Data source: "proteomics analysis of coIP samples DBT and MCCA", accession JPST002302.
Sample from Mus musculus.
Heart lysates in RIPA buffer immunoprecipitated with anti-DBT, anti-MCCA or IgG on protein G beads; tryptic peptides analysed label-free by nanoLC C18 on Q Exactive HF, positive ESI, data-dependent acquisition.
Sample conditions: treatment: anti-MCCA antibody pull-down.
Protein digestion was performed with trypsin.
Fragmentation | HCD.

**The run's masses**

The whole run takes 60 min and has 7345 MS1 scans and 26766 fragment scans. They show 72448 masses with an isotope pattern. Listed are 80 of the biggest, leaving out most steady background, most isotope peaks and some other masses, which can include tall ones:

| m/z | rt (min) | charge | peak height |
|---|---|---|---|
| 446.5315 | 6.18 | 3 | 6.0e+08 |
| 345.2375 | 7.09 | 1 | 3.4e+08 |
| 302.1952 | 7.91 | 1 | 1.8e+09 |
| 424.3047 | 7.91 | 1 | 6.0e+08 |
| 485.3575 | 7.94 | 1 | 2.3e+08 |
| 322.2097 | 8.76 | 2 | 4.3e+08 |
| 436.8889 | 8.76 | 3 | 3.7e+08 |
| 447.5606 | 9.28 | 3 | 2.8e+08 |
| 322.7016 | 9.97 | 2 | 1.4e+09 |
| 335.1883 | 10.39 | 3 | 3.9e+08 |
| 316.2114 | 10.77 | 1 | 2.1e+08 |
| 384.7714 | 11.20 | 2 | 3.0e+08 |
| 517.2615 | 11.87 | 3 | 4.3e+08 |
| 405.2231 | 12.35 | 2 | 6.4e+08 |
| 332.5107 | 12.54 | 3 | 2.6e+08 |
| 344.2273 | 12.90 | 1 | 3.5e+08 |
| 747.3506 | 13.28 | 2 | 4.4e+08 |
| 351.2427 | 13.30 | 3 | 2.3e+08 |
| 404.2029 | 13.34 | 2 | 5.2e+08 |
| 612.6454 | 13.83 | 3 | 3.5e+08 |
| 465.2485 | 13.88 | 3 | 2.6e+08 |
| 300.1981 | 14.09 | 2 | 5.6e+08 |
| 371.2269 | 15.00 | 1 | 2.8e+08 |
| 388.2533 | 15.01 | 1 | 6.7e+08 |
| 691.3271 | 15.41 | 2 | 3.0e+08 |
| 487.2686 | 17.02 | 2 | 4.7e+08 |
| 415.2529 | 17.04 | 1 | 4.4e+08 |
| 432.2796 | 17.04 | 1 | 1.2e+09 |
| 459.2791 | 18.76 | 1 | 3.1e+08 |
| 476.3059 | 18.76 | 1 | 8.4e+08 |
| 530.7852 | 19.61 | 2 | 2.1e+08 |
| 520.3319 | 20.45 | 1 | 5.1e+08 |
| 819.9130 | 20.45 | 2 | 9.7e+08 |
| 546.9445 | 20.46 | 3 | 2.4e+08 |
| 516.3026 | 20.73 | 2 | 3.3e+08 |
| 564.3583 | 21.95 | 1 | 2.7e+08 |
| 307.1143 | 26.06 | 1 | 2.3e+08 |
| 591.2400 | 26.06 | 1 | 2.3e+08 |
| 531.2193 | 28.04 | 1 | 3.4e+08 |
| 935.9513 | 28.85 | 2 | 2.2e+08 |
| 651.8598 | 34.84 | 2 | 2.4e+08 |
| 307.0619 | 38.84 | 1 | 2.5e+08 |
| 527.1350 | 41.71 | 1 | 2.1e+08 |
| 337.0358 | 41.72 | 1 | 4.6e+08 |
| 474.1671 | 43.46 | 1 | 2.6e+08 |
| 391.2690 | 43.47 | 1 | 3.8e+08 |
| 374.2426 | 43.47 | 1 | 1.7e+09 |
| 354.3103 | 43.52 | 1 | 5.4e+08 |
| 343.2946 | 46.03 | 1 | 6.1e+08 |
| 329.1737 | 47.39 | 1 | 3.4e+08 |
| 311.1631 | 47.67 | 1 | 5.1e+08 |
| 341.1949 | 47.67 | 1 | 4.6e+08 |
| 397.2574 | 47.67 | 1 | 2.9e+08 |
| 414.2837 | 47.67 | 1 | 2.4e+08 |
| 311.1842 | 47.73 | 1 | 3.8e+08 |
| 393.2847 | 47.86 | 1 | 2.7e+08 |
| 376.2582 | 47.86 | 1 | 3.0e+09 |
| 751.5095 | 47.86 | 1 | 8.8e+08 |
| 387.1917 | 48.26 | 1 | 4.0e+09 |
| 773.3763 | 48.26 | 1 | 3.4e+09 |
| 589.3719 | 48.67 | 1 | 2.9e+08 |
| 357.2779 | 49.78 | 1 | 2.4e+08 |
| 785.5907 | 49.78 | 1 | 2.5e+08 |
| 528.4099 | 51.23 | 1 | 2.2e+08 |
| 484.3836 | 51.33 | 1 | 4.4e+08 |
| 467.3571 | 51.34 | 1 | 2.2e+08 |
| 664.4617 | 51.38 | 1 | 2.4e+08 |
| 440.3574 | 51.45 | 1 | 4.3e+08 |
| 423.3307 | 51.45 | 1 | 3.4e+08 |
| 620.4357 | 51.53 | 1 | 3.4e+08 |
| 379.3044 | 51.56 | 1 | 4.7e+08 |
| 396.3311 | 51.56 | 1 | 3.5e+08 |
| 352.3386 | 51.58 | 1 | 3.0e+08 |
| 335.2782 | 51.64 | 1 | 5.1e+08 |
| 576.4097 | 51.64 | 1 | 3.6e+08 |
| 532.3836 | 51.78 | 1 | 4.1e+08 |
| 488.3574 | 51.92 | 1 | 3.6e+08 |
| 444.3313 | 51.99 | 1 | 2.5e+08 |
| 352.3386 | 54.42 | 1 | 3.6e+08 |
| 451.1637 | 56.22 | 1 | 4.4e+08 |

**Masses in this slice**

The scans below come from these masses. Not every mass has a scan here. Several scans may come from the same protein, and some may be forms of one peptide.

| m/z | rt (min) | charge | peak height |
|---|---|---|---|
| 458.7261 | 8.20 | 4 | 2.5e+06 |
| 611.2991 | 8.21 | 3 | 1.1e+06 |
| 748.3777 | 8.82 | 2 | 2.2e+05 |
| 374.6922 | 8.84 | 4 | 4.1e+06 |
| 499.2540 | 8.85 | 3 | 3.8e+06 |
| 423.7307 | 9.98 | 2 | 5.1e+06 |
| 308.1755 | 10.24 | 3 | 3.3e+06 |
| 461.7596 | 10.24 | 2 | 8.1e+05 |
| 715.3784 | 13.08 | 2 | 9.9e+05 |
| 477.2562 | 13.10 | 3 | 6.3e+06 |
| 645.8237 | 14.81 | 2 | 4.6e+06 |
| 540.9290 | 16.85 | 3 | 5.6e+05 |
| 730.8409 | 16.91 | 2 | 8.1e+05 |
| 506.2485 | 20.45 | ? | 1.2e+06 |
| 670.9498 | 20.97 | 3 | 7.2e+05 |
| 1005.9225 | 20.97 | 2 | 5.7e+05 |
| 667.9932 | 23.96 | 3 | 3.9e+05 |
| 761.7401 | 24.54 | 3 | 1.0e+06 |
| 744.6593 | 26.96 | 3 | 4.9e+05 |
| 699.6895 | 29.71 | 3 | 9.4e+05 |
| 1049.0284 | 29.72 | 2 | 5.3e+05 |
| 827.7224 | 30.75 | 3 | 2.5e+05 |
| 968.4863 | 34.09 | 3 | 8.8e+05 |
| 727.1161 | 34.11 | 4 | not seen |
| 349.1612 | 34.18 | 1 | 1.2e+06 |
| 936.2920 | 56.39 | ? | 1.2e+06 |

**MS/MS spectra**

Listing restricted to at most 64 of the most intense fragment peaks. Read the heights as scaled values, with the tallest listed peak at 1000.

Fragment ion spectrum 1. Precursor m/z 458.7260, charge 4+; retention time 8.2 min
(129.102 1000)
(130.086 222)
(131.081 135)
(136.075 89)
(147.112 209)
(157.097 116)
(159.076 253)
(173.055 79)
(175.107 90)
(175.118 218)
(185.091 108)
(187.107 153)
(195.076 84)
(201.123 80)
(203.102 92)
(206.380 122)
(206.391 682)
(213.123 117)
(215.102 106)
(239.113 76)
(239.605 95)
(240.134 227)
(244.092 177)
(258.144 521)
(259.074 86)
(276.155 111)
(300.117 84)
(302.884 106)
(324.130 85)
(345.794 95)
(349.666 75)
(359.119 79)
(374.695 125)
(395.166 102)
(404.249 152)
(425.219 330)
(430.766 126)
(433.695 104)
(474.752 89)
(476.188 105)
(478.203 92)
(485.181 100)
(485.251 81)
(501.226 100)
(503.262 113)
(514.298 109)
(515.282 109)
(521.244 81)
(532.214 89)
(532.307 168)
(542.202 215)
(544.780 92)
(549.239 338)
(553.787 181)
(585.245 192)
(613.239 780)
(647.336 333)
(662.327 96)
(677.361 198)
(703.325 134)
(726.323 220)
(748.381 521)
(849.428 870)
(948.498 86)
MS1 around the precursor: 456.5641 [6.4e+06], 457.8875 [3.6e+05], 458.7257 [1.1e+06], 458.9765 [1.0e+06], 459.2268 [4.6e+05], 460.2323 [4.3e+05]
Assignments: 129.102 = y1-H2O, 130.086 = y1-NH3, 131.081 = int TG-CO, 147.112 = y1, 157.097 = int GV, 159.076 = int TG, 175.107 = int TT-CO, 185.091 = int TT-H2O, 201.123 = int VT, 203.102 = int TT, 244.092 = int DQ, 258.144 = y2-H2O, 276.155 = y2, 324.130 = int HEG, 374.695 = y6^2, 395.166 = int AHEG, 404.249 = y3, 425.219 = y7^2, 433.695 = b9-H2O^2, 474.752 = y8^2, 478.203 = b5-CH4SO, 485.181 = b4, 501.226 = int DQKE, 503.262 = y9^2, 514.298 = y4-H2O, 515.282 = y4-NH3, 532.307 = y4, 542.202 = b5, 544.780 = y10-H2O^2, 549.239 = b6-CH4SO, 553.787 = y10^2, 585.245 = a6, 613.239 = b6, 647.336 = y5, 662.327 = b7-CH4SO, 726.323 = b7, 748.381 = y6, 849.428 = y7, 948.498 = y8
Ranked matches: {"M(ox)AHEGALTGVTTDQKEK": "99%"}
Protein: Titin (Ttn, A2ASS6)

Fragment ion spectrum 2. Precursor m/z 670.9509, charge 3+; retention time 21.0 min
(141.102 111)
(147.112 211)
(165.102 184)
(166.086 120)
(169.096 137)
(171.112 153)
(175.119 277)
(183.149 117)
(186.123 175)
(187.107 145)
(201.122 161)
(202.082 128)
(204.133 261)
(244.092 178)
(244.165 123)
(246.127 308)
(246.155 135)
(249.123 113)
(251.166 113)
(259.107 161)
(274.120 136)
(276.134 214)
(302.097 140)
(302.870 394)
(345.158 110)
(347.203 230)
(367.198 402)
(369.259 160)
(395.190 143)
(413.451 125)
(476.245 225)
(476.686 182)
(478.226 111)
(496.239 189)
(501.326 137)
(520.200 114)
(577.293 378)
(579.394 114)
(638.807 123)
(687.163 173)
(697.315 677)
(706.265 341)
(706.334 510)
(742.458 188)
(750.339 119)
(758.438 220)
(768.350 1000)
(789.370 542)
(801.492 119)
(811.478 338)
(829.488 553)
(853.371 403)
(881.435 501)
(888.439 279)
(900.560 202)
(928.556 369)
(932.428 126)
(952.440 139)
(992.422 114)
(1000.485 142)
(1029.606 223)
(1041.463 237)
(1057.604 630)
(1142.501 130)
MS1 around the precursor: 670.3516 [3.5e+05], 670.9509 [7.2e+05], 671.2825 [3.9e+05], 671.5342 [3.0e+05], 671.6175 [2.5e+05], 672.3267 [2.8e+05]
Assignments: 147.112 = y1, 186.123 = y2-H2O, 187.107 = y2-NH3, 204.133 = y2, 259.107 = b2-NH3, 276.134 = b2, 302.097 = int DEG, 345.158 = int C(cam)LA, 367.198 = y3, 478.226 = y4-H2O, 496.239 = y4, 520.200 = b4, 697.315 = y6, 706.265 = b6, 750.339 = y7-H2O, 768.350 = y7, 881.435 = y8, 1041.463 = y9, 1142.501 = y10
Ranked matches: {"FQDEGEYTC(cam)LASNEYGK": "99%"}
Protein: Titin (Ttn, A2ASS6)
Another precursor seems to contribute: LVRPLYSVEVM(ox)ETETAR, 3+, precursor 670.35. Ions: 175.119 = y1, 246.155 = y2, 347.203 = y3, 369.259 = b3, 476.245 = y4, 577.293 = y5, 579.394 = b5, 706.334 = y6, 742.458 = b6, 829.488 = b7, 853.371 = y7, 928.556 = b8, 952.440 = y8, 1057.604 = b9

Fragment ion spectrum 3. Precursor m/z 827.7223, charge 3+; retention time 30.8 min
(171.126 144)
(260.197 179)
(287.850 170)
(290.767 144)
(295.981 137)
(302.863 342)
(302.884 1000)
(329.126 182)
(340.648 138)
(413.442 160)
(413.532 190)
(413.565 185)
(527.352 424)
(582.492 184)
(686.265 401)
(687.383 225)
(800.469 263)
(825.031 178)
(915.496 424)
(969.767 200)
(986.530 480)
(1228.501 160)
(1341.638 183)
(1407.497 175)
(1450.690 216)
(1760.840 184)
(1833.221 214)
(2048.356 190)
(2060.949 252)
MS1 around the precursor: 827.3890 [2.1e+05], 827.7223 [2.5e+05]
Assignments: 260.197 = y2, 329.126 = int C(cam)PA, 527.352 = y5, 687.383 = y6, 800.469 = y7, 915.496 = y8, 986.530 = y9
Ranked matches: {"TSTEMSQEEAEGTLADLC(cam)PAVLK at M+1": "90%"}
Protein: Titin (Ttn, A2ASS6)

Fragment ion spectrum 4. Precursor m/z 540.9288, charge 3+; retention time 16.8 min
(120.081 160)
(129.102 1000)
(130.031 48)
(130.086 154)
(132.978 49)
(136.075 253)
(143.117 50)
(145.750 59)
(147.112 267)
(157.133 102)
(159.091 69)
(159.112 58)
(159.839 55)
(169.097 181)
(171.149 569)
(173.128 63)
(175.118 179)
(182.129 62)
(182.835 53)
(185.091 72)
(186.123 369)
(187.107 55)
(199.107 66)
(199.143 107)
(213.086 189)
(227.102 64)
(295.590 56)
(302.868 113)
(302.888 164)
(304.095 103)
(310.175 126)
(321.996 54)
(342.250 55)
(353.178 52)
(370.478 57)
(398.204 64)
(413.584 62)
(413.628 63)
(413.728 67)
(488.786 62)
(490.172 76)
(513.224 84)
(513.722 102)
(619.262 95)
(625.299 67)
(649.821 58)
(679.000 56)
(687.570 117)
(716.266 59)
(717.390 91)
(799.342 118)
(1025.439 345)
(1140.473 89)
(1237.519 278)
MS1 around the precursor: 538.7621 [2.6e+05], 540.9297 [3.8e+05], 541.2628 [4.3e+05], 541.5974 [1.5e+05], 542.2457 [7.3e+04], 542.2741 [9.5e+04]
Assignments: 129.102 = y1-H2O, 130.086 = y1-NH3, 136.075 = imm(Y), 147.112 = y1, 159.091 = imm(W), 171.149 = a2, 199.143 = b2, 310.175 = y2, 398.204 = int GKPD, 490.172 = int C(pam)EW, 513.224 = y7^2, 513.722 = y7^2 M+1, 619.262 = y9^2, 625.299 = y4, 716.266 = int PEC(pam)EW, 799.342 = y5, 1025.439 = y7, 1140.473 = y8, 1237.519 = y9
Ranked matches: {"VVGKPDPEC(pam)EWYK": "90%"}
Protein: Titin (Ttn, A2ASS6)

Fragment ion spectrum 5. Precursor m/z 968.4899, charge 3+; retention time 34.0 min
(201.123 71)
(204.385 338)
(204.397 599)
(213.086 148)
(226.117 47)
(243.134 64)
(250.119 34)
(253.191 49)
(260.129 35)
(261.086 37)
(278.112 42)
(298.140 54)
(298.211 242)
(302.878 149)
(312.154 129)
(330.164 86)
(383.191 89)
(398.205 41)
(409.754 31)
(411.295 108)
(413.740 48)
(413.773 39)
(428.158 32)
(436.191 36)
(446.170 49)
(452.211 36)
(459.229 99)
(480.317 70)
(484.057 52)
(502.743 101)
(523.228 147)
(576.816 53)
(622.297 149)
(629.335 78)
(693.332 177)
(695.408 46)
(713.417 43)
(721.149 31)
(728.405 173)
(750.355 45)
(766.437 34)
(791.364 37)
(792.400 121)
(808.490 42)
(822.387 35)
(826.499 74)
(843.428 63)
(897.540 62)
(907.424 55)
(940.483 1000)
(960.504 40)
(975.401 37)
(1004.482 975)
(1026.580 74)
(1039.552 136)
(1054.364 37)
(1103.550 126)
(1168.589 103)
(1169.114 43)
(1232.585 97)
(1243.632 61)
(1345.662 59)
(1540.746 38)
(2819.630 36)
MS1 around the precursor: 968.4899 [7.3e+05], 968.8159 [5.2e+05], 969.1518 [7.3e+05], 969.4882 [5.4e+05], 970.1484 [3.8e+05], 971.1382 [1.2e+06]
Assignments: 201.123 = int LS, 213.086 = int PD, 243.134 = int LE, 298.211 = b3, 312.154 = int VPD, 330.164 = int ESL, 383.191 = int PDVA, 411.295 = b4, 436.191 = y3, 446.170 = int EGC(cam)V, 459.229 = y4-CH4SO, 480.317 = b5-H2O, 502.743 = y9^2, 523.228 = y4, 622.297 = y5, 629.335 = y6-CH4SO, 693.332 = y6, 695.408 = b7-H2O, 713.417 = b7, 728.405 = y7-CH4SO, 792.400 = y7, 808.490 = b8-H2O, 826.499 = b8, 843.428 = y8-CH4SO, 897.540 = b9, 907.424 = y8, 940.483 = y9-CH4SO, 1004.482 = y9, 1026.580 = b10, 1039.552 = y10-CH4SO, 1103.550 = y10, 1168.589 = y11-CH4SO, 1232.585 = y11, 1243.632 = b12, 1345.662 = y12
Ranked matches: {"ALLLSQSLAEGC(cam)VESLEVPDVAVSNM(ox)R": "99%"}
Protein: Titin (Ttn, A2ASS6)

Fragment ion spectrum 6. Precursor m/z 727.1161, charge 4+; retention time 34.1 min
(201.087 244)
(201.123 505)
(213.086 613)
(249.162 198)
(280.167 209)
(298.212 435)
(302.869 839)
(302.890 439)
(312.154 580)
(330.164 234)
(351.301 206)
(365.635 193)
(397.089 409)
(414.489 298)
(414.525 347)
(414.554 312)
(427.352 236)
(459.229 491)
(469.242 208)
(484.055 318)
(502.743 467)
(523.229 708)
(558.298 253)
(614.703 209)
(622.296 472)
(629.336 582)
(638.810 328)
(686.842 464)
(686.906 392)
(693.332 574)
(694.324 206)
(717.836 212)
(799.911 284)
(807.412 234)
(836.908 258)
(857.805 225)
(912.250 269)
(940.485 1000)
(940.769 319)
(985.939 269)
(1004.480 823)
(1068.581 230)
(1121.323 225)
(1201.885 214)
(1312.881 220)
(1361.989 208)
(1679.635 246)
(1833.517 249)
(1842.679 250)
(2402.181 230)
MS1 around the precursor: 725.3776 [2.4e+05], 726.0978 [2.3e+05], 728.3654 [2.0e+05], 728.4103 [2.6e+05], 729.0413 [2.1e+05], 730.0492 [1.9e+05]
Assignments: 298.212 = b3, 459.229 = y4-CH4SO, 502.743 = y9^2, 523.229 = y4, 558.298 = y5-CH4SO, 622.296 = y5, 629.336 = y6-CH4SO, 693.332 = y6, 940.485 = y9-CH4SO, 1004.480 = y9
Ranked matches: {"ALLLSQSLAEGC(cam)VESLEVPDVAVSNM(ox)R at M+2": "55%"}
Protein: Titin (Ttn, A2ASS6), if the peptide is right

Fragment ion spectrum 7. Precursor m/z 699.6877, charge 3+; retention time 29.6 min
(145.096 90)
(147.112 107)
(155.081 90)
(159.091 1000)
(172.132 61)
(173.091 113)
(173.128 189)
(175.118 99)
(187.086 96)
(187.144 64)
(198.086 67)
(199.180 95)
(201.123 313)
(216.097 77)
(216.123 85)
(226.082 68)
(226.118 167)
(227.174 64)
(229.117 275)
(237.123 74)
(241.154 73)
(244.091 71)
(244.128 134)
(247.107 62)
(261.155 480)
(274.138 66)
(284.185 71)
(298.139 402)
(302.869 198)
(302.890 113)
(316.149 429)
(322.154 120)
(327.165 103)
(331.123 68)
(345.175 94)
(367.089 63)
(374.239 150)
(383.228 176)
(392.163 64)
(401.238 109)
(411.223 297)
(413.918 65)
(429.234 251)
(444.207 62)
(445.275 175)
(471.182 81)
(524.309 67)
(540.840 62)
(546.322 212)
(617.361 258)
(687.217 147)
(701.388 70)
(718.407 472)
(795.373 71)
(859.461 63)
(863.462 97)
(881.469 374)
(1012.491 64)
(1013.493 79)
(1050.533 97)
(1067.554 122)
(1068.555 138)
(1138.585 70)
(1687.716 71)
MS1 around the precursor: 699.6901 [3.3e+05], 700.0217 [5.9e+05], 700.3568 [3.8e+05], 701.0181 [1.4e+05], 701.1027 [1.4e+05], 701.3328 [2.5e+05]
Assignments: 145.096 = int TA-CO, 147.112 = y1, 155.081 = int TA-H2O, 159.091 = imm(W), 173.091 = int TA, 198.086 = int SQ-H2O, 199.180 = int II-CO, 201.123 = a2, 216.097 = int SQ, 227.174 = int II, 229.117 = b2, 244.091 = int QD, 244.128 = y2-NH3, 261.155 = y2, 274.138 = int TAT, 298.139 = b3-H2O, 316.149 = b3, 331.123 = int SQD, 345.175 = int TATA, 374.239 = y3, 401.238 = a4, 411.223 = b4-H2O, 429.234 = b4, 444.207 = int ISQD, 445.275 = y4, 524.309 = b5-H2O, 546.322 = y5, 617.361 = y6, 718.407 = y7, 863.462 = y8-H2O, 881.469 = y8, 1012.491 = b10-H2O, 1013.493 = b10-H2O M+1, 1067.554 = y9, 1068.555 = y9 M+1, 1138.585 = y10
Ranked matches: {"IDSIISQDSAWYTATAINK": "99%"}
Protein: Titin (Ttn, A2ASS6)

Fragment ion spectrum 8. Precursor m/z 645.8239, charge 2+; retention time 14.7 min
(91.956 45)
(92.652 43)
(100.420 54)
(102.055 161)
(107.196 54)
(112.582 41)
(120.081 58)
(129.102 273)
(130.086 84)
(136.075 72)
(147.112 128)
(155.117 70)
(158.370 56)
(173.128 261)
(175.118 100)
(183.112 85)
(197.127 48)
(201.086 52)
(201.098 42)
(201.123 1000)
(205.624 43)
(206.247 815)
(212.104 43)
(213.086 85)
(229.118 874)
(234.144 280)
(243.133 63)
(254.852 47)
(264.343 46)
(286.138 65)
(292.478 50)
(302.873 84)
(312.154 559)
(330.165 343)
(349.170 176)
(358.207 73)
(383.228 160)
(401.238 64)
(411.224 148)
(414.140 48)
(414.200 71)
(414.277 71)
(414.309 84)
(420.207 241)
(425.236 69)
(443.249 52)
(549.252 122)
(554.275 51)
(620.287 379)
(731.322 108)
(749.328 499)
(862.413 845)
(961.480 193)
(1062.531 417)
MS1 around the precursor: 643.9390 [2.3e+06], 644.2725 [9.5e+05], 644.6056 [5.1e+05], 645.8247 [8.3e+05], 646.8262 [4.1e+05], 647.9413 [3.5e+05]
Assignments: 102.055 = imm(E), 129.102 = y1-H2O, 130.086 = y1-NH3, 147.112 = y1, 201.086 = int EA, 201.123 = a2, 229.118 = b2, 234.144 = y2, 243.133 = int IE, 312.154 = b3-H2O, 330.165 = b3, 349.170 = y3, 411.224 = b4-H2O, 420.207 = y4, 443.249 = int ETVI, 549.252 = y5, 620.287 = y6, 731.322 = y7-H2O, 749.328 = y7, 862.413 = y8, 961.480 = y9, 1062.531 = y10
Ranked matches: {"VETVIEAEADSK": "99%"}
Protein: Titin (Ttn, A2ASS6)

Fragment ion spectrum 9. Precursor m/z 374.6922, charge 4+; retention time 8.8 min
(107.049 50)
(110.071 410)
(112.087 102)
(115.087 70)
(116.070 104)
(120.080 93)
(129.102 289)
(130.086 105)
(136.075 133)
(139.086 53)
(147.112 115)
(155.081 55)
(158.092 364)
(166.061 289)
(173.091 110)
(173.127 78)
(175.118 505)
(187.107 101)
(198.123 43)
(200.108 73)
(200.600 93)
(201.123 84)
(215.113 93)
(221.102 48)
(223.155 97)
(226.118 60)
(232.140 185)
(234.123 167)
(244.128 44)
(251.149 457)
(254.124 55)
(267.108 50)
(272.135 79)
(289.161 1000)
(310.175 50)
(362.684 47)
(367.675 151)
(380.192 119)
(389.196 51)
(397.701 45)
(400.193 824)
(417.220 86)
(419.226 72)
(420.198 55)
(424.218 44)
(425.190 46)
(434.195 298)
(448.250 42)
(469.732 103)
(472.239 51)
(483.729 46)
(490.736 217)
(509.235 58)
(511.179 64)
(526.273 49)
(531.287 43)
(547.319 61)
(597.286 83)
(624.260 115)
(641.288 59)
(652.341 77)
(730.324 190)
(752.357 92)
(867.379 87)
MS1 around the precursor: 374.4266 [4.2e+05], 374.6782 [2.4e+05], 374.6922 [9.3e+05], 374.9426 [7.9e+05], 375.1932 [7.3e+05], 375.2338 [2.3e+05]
Assignments: 110.071 = imm(H), 112.087 = imm(R-NH3), 158.092 = y1-NH3, 175.118 = y1, 200.600 = y4-NH3^2, 215.113 = y2-NH3, 223.155 = a2, 232.140 = y2, 244.128 = int DK, 251.149 = b2, 267.108 = int HE, 272.135 = y3-NH3, 289.161 = y3, 367.675 = b6-H2O^2, 380.192 = b3, 400.193 = y4-NH3, 417.220 = y4, 424.218 = b7-H2O^2, 472.239 = int DKID, 490.736 = b8^2, 509.235 = b4, 511.179 = int HEED, 624.260 = b5, 752.357 = b6
Ranked matches: {"IHEEDKIDVQGGR": "99%"}
Protein: Titin (Ttn, A2ASS6)

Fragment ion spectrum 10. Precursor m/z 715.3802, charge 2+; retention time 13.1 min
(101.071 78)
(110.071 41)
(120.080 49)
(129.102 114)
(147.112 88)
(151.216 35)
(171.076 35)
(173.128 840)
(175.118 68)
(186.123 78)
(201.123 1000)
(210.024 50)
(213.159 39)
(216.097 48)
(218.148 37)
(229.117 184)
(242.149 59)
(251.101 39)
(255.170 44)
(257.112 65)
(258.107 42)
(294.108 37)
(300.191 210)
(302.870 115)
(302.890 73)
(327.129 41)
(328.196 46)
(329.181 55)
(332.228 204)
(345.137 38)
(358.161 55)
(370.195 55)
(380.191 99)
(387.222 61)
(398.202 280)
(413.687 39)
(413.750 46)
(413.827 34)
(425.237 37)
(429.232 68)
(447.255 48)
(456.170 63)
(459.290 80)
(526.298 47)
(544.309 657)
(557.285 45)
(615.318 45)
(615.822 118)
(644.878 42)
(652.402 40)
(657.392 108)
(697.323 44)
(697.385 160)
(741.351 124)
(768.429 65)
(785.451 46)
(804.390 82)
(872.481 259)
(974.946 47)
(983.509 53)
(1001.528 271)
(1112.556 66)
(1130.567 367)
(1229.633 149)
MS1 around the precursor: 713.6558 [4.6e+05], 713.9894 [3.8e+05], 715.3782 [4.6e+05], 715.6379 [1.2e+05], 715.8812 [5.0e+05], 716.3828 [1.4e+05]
Assignments: 101.071 = imm(Q), 129.102 = y1-H2O, 147.112 = y1, 173.128 = a2, 186.123 = int GK, 201.123 = b2, 213.159 = int LV, 216.097 = int SQ, 229.117 = int VE, 242.149 = int QL, 300.191 = b3, 327.129 = int ESQ-H2O, 329.181 = int SQL, 332.228 = y3, 345.137 = int ESQ, 358.161 = int VEE, 398.202 = int PDGK, 429.232 = b4, 447.255 = y4, 526.298 = y5-H2O, 544.309 = y5, 615.318 = y11^2, 657.392 = y6, 768.429 = y7-NH3, 785.451 = y7, 872.481 = y8, 983.509 = b9, 1001.528 = y9, 1112.556 = y10-H2O, 1130.567 = y10, 1229.633 = y11
Ranked matches: {"SLVEESQLPDGKK": "99%"}
Protein: Titin (Ttn, A2ASS6)

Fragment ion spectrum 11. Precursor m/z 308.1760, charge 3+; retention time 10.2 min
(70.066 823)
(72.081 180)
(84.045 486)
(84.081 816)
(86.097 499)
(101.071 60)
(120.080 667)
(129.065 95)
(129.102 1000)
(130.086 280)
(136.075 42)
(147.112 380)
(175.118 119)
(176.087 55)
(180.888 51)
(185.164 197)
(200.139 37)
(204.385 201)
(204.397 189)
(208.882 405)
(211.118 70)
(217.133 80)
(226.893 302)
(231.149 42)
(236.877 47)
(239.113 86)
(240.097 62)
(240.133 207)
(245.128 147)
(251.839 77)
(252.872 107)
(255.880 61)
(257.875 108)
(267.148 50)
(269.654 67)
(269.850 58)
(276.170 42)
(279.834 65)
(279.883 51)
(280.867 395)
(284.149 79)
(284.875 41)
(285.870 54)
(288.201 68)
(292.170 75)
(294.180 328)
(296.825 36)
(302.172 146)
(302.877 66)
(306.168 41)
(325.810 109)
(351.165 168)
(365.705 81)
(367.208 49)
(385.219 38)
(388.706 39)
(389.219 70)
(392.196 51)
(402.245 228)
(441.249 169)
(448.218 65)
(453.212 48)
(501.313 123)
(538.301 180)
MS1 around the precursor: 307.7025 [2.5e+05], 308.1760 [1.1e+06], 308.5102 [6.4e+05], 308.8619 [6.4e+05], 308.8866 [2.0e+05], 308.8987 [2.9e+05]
Assignments: 70.066 = imm(P), 84.045 = imm(Q-NH3), 84.081 = imm(K-NH3), 101.071 = a1, 120.080 = imm(F), 129.102 = y1-H2O, 130.086 = y1-NH3, 147.112 = y1, 239.113 = b2-H2O, 240.097 = b2-NH3, 269.654 = y4^2, 276.170 = y2-H2O, 294.180 = y2, 302.172 = precursor-H2O^3, 306.168 = b5-H2O^2, 367.208 = b3-H2O, 385.219 = b3, 388.706 = b6^2, 389.219 = y6-NH3^2, 392.196 = int PFF, 441.249 = y3, 538.301 = y4
Ranked matches: {"QQKPFFK": "98%"}
Protein: Titin (Ttn, A2ASS6)

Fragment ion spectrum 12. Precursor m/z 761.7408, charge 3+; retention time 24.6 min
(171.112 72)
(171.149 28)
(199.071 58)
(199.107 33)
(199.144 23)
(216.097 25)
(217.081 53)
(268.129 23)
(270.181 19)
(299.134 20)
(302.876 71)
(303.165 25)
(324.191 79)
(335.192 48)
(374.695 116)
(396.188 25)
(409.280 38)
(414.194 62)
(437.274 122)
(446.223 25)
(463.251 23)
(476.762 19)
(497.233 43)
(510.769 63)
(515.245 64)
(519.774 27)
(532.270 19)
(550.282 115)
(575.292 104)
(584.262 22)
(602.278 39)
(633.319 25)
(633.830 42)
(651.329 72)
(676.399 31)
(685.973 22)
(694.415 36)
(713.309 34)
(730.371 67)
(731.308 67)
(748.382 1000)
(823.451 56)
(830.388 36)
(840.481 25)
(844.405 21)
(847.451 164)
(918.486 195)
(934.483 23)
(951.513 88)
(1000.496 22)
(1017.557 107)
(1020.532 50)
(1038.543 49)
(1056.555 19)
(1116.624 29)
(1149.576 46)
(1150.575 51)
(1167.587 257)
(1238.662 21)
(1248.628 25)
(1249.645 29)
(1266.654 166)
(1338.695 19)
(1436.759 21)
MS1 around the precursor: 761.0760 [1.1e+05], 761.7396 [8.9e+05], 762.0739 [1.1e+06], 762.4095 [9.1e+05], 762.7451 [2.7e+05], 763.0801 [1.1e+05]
Assignments: 171.112 = int VA, 171.149 = int VV-CO, 199.071 = int SE-H2O, 199.107 = int PT, 199.144 = int VV, 216.097 = int QS, 217.081 = int SE, 270.181 = int VVA, 324.191 = b3, 335.192 = y3, 374.695 = y7^2, 409.280 = a4, 437.274 = b4, 446.223 = y4-NH3, 463.251 = y4, 510.769 = b9-H2O^2, 515.245 = int KEEQ, 519.774 = b9^2, 532.270 = y5-H2O, 550.282 = y5, 575.292 = b10-H2O^2, 602.278 = int PTSQTS, 633.319 = y6-H2O, 633.830 = b11^2, 651.329 = y6, 676.399 = b6-H2O, 694.415 = b6, 730.371 = y7-H2O, 748.382 = y7, 823.451 = b7, 847.451 = y8, 918.486 = y9, 934.483 = b8-NH3, 951.513 = b8, 1017.557 = y10, 1020.532 = b9-H2O, 1038.543 = b9, 1116.624 = y11, 1149.576 = b10-H2O, 1150.575 = b10-H2O M+1, 1167.587 = b10, 1238.662 = a11, 1266.654 = b11, 1436.759 = b13
Ranked matches: {"(pyro)-QVLLKEEQSEVVAVPTSQTSK": "99%"}
Protein: Titin (Ttn, A2ASS6)

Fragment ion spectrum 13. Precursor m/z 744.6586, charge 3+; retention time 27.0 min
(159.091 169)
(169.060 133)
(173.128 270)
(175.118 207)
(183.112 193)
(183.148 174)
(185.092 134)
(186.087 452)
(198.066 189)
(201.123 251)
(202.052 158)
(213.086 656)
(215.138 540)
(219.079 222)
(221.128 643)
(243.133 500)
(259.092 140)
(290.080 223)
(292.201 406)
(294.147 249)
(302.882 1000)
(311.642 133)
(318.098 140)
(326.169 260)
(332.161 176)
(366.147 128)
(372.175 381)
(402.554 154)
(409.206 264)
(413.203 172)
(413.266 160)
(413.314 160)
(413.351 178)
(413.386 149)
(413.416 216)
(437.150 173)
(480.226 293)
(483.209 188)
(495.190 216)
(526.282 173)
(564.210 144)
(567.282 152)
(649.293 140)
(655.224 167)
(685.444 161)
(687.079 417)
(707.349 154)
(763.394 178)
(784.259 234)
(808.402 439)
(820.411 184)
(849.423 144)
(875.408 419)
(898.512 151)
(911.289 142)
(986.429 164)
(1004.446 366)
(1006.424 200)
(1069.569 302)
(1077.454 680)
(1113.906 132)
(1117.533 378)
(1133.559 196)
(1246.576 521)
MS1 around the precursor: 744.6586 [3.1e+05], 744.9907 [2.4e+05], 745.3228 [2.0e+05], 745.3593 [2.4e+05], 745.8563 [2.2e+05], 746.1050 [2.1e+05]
Assignments: 159.091 = imm(W), 219.079 = b2, 294.147 = y2, 366.147 = b3, 480.226 = y3, 495.190 = b4, 567.282 = y9^2, 655.224 = b5, 707.349 = y5, 784.259 = b6, 808.402 = y6, 1069.569 = y9-CH4SO, 1133.559 = y9
Ranked matches: {"AM(ox)FEC(cam)EVSEPDITVQWM(ox)K": "99%"}
Protein: Titin (Ttn, A2ASS6)
Another precursor seems to contribute: IEELEEEIEAER, 2+, precursor 744.86. Ions: 175.118 = y1, 243.133 = b2, 372.175 = b3, 875.408 = y7, 1004.446 = y8, 1117.533 = y9, 1246.576 = y10

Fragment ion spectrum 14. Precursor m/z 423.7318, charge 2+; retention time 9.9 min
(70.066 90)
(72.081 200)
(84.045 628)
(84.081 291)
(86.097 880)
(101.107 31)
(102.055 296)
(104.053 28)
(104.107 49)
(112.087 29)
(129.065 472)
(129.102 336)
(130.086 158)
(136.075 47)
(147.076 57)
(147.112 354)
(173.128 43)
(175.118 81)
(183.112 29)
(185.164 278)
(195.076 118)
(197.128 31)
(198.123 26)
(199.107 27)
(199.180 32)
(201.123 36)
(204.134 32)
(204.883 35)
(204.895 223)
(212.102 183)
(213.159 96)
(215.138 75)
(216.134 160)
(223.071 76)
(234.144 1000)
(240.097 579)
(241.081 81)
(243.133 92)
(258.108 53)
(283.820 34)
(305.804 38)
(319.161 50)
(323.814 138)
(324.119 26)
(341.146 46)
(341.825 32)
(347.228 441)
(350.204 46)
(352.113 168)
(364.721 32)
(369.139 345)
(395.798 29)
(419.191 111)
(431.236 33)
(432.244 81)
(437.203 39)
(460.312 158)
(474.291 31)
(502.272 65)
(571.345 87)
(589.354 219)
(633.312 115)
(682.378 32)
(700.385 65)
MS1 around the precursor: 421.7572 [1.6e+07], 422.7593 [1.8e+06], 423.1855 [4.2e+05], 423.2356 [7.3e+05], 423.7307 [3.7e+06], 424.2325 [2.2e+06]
Assignments: 84.045 = imm(E-H2O), 84.081 = imm(K-NH3), 86.097 = imm(L/I), 101.107 = imm(K), 102.055 = a1, 129.102 = y1-H2O, 130.086 = y1-NH3, 147.112 = y1, 173.128 = int LS-CO, 183.112 = int LS-H2O, 201.123 = int LS, 215.138 = int EL-CO, 216.134 = y2-H2O, 234.144 = y2, 240.097 = b2-H2O, 241.081 = b2-NH3, 243.133 = int EL, 258.108 = b2, 347.228 = y3, 350.204 = y6-H2O^2, 369.139 = b3-H2O, 460.312 = y4, 571.345 = y5-H2O, 589.354 = y5, 700.385 = y6-NH3
Ranked matches: {"EQELLSK": "99%"}
Protein: Titin (Ttn, A2ASS6)

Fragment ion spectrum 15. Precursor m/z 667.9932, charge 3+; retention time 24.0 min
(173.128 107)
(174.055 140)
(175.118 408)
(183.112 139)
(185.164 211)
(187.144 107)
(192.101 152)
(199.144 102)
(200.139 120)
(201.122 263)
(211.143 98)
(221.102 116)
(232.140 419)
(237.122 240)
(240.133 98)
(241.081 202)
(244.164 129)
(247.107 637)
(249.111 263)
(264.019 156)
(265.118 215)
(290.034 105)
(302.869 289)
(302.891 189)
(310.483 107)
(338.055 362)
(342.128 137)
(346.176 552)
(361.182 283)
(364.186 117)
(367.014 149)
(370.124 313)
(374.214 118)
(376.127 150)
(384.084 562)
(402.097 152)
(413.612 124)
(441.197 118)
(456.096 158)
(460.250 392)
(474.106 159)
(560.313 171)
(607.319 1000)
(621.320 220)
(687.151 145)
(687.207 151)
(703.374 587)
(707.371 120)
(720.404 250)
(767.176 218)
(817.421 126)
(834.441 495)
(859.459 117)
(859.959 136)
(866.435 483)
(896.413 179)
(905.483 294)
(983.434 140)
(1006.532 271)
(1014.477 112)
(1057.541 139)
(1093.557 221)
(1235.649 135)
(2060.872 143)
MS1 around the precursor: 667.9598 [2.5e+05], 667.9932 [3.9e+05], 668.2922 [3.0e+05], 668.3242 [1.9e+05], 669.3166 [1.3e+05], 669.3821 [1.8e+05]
Assignments: 173.128 = int TV-CO, 175.118 = y1, 183.112 = int TV-H2O, 199.144 = int VV, 201.122 = int TV, 232.140 = y2, 237.122 = a2, 247.107 = b2-H2O, 265.118 = b2, 346.176 = b3-H2O, 361.182 = y3, 364.186 = b3, 376.127 = int GGNM(ox), 460.250 = y4, 607.319 = y5, 703.374 = y6-NH3, 720.404 = y6, 817.421 = y7-NH3, 834.441 = y7, 905.483 = y8, 1006.532 = y9, 1093.557 = y10
Ranked matches: {"YTVVAGGNM(ox)STANLFVEGR": "99%"}
Protein: Titin (Ttn, A2ASS6)

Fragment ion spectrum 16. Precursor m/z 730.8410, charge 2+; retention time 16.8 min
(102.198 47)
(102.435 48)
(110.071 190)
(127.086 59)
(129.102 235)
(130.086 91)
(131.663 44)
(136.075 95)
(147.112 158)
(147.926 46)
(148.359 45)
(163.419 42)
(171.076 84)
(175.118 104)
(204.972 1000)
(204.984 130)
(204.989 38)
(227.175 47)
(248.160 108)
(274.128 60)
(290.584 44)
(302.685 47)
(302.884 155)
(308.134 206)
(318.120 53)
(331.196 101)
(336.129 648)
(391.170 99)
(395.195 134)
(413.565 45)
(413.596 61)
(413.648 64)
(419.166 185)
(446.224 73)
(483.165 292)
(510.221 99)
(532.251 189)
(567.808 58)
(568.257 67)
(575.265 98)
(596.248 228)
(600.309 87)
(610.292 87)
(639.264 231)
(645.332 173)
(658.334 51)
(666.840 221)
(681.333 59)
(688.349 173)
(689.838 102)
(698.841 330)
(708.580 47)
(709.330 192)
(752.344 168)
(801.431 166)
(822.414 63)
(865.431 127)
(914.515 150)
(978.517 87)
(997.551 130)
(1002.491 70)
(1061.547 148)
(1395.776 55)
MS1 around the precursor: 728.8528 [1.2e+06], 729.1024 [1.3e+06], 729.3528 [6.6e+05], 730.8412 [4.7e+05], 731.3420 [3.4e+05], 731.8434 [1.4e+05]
Assignments: 110.071 = imm(H), 129.102 = y1-H2O, 130.086 = y1-NH3, 147.112 = y1, 171.076 = a2, 248.160 = y2, 308.134 = a3, 318.120 = b3-H2O, 331.196 = y3-CH4SO, 336.129 = b3, 395.195 = y3, 419.166 = b4-CH4SO, 446.224 = y4-CH4SO, 483.165 = b4, 510.221 = y4, 532.251 = b5-CH4SO, 568.257 = a5, 575.265 = y5-CH4SO, 596.248 = b5, 639.264 = y5, 645.332 = b6-CH4SO, 681.333 = a6, 688.349 = y6-CH4SO, 698.841 = precursor-CH4SO^2, 709.330 = b6, 752.344 = y6, 801.431 = y7-CH4SO, 822.414 = b7, 865.431 = y7, 914.515 = y8-CH4SO, 978.517 = y8, 1002.491 = b9-CH4SO, 1061.547 = y9-CH4SO
Ranked matches: {"(pyro)-QSHM(ox)LLIEDM(ox)TK": "99%"}
Protein: Titin (Ttn, A2ASS6)

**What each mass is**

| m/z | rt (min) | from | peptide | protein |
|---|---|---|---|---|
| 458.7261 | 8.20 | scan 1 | M(ox)AHEGALTGVTTDQKEK | Ttn |
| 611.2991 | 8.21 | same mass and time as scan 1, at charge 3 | M(ox)AHEGALTGVTTDQKEK | Ttn |
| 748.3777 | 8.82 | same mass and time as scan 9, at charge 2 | IHEEDKIDVQGGR | Ttn |
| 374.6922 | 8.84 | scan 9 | IHEEDKIDVQGGR | Ttn |
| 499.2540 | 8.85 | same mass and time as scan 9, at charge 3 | IHEEDKIDVQGGR | Ttn |
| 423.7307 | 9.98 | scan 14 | EQELLSK | Ttn |
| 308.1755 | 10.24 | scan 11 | QQKPFFK | Ttn |
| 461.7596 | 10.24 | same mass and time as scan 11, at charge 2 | QQKPFFK | Ttn |
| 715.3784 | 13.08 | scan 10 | SLVEESQLPDGKK | Ttn |
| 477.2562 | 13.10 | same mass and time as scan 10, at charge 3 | SLVEESQLPDGKK | Ttn |
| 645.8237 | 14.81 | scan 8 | VETVIEAEADSK | Ttn |
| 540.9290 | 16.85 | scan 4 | VVGKPDPEC(pam)EWYK | Ttn |
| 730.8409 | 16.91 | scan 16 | (pyro)-QSHM(ox)LLIEDM(ox)TK | Ttn |
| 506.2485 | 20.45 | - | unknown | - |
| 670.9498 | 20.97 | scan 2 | FQDEGEYTC(cam)LASNEYGK | Ttn |
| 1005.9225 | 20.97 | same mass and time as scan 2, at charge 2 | FQDEGEYTC(cam)LASNEYGK | Ttn |
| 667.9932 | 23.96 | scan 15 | YTVVAGGNM(ox)STANLFVEGR | Ttn |
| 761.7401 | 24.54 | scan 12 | (pyro)-QVLLKEEQSEVVAVPTSQTSK | Ttn |
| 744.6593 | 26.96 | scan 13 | AM(ox)FEC(cam)EVSEPDITVQWM(ox)K | Ttn |
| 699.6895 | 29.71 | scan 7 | IDSIISQDSAWYTATAINK | Ttn |
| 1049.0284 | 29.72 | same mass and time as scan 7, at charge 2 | IDSIISQDSAWYTATAINK | Ttn |
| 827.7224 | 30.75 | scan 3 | TSTEMSQEEAEGTLADLC(cam)PAVLK at M+1 | Ttn |
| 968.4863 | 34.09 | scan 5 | ALLLSQSLAEGC(cam)VESLEVPDVAVSNM(ox)R | Ttn |
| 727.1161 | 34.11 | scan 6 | ALLLSQSLAEGC(cam)VESLEVPDVAVSNM(ox)R at M+2 (uncertain) | Ttn, if the peptide is right |
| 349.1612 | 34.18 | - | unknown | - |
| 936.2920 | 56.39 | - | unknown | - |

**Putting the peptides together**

- Scans 1, 2, 3, 4, 5, 7, 8, 9, 10, 11, 12, 13, 14, 15 and 16: 15 peptides of Titin (Ttn, A2ASS6). These scans cover residues 1623-1641, 1706-1712, 1805-1817, 1828-1844, 2107-2119, 2414-2425, 3081-3098, 3133-3151, 3573-3589, 3925-3951, 4002-4022, 4038-4044, 4159-4171, 4180-4191 and 4233-4255 of its 35213 residues. Scan 6 may belong here too.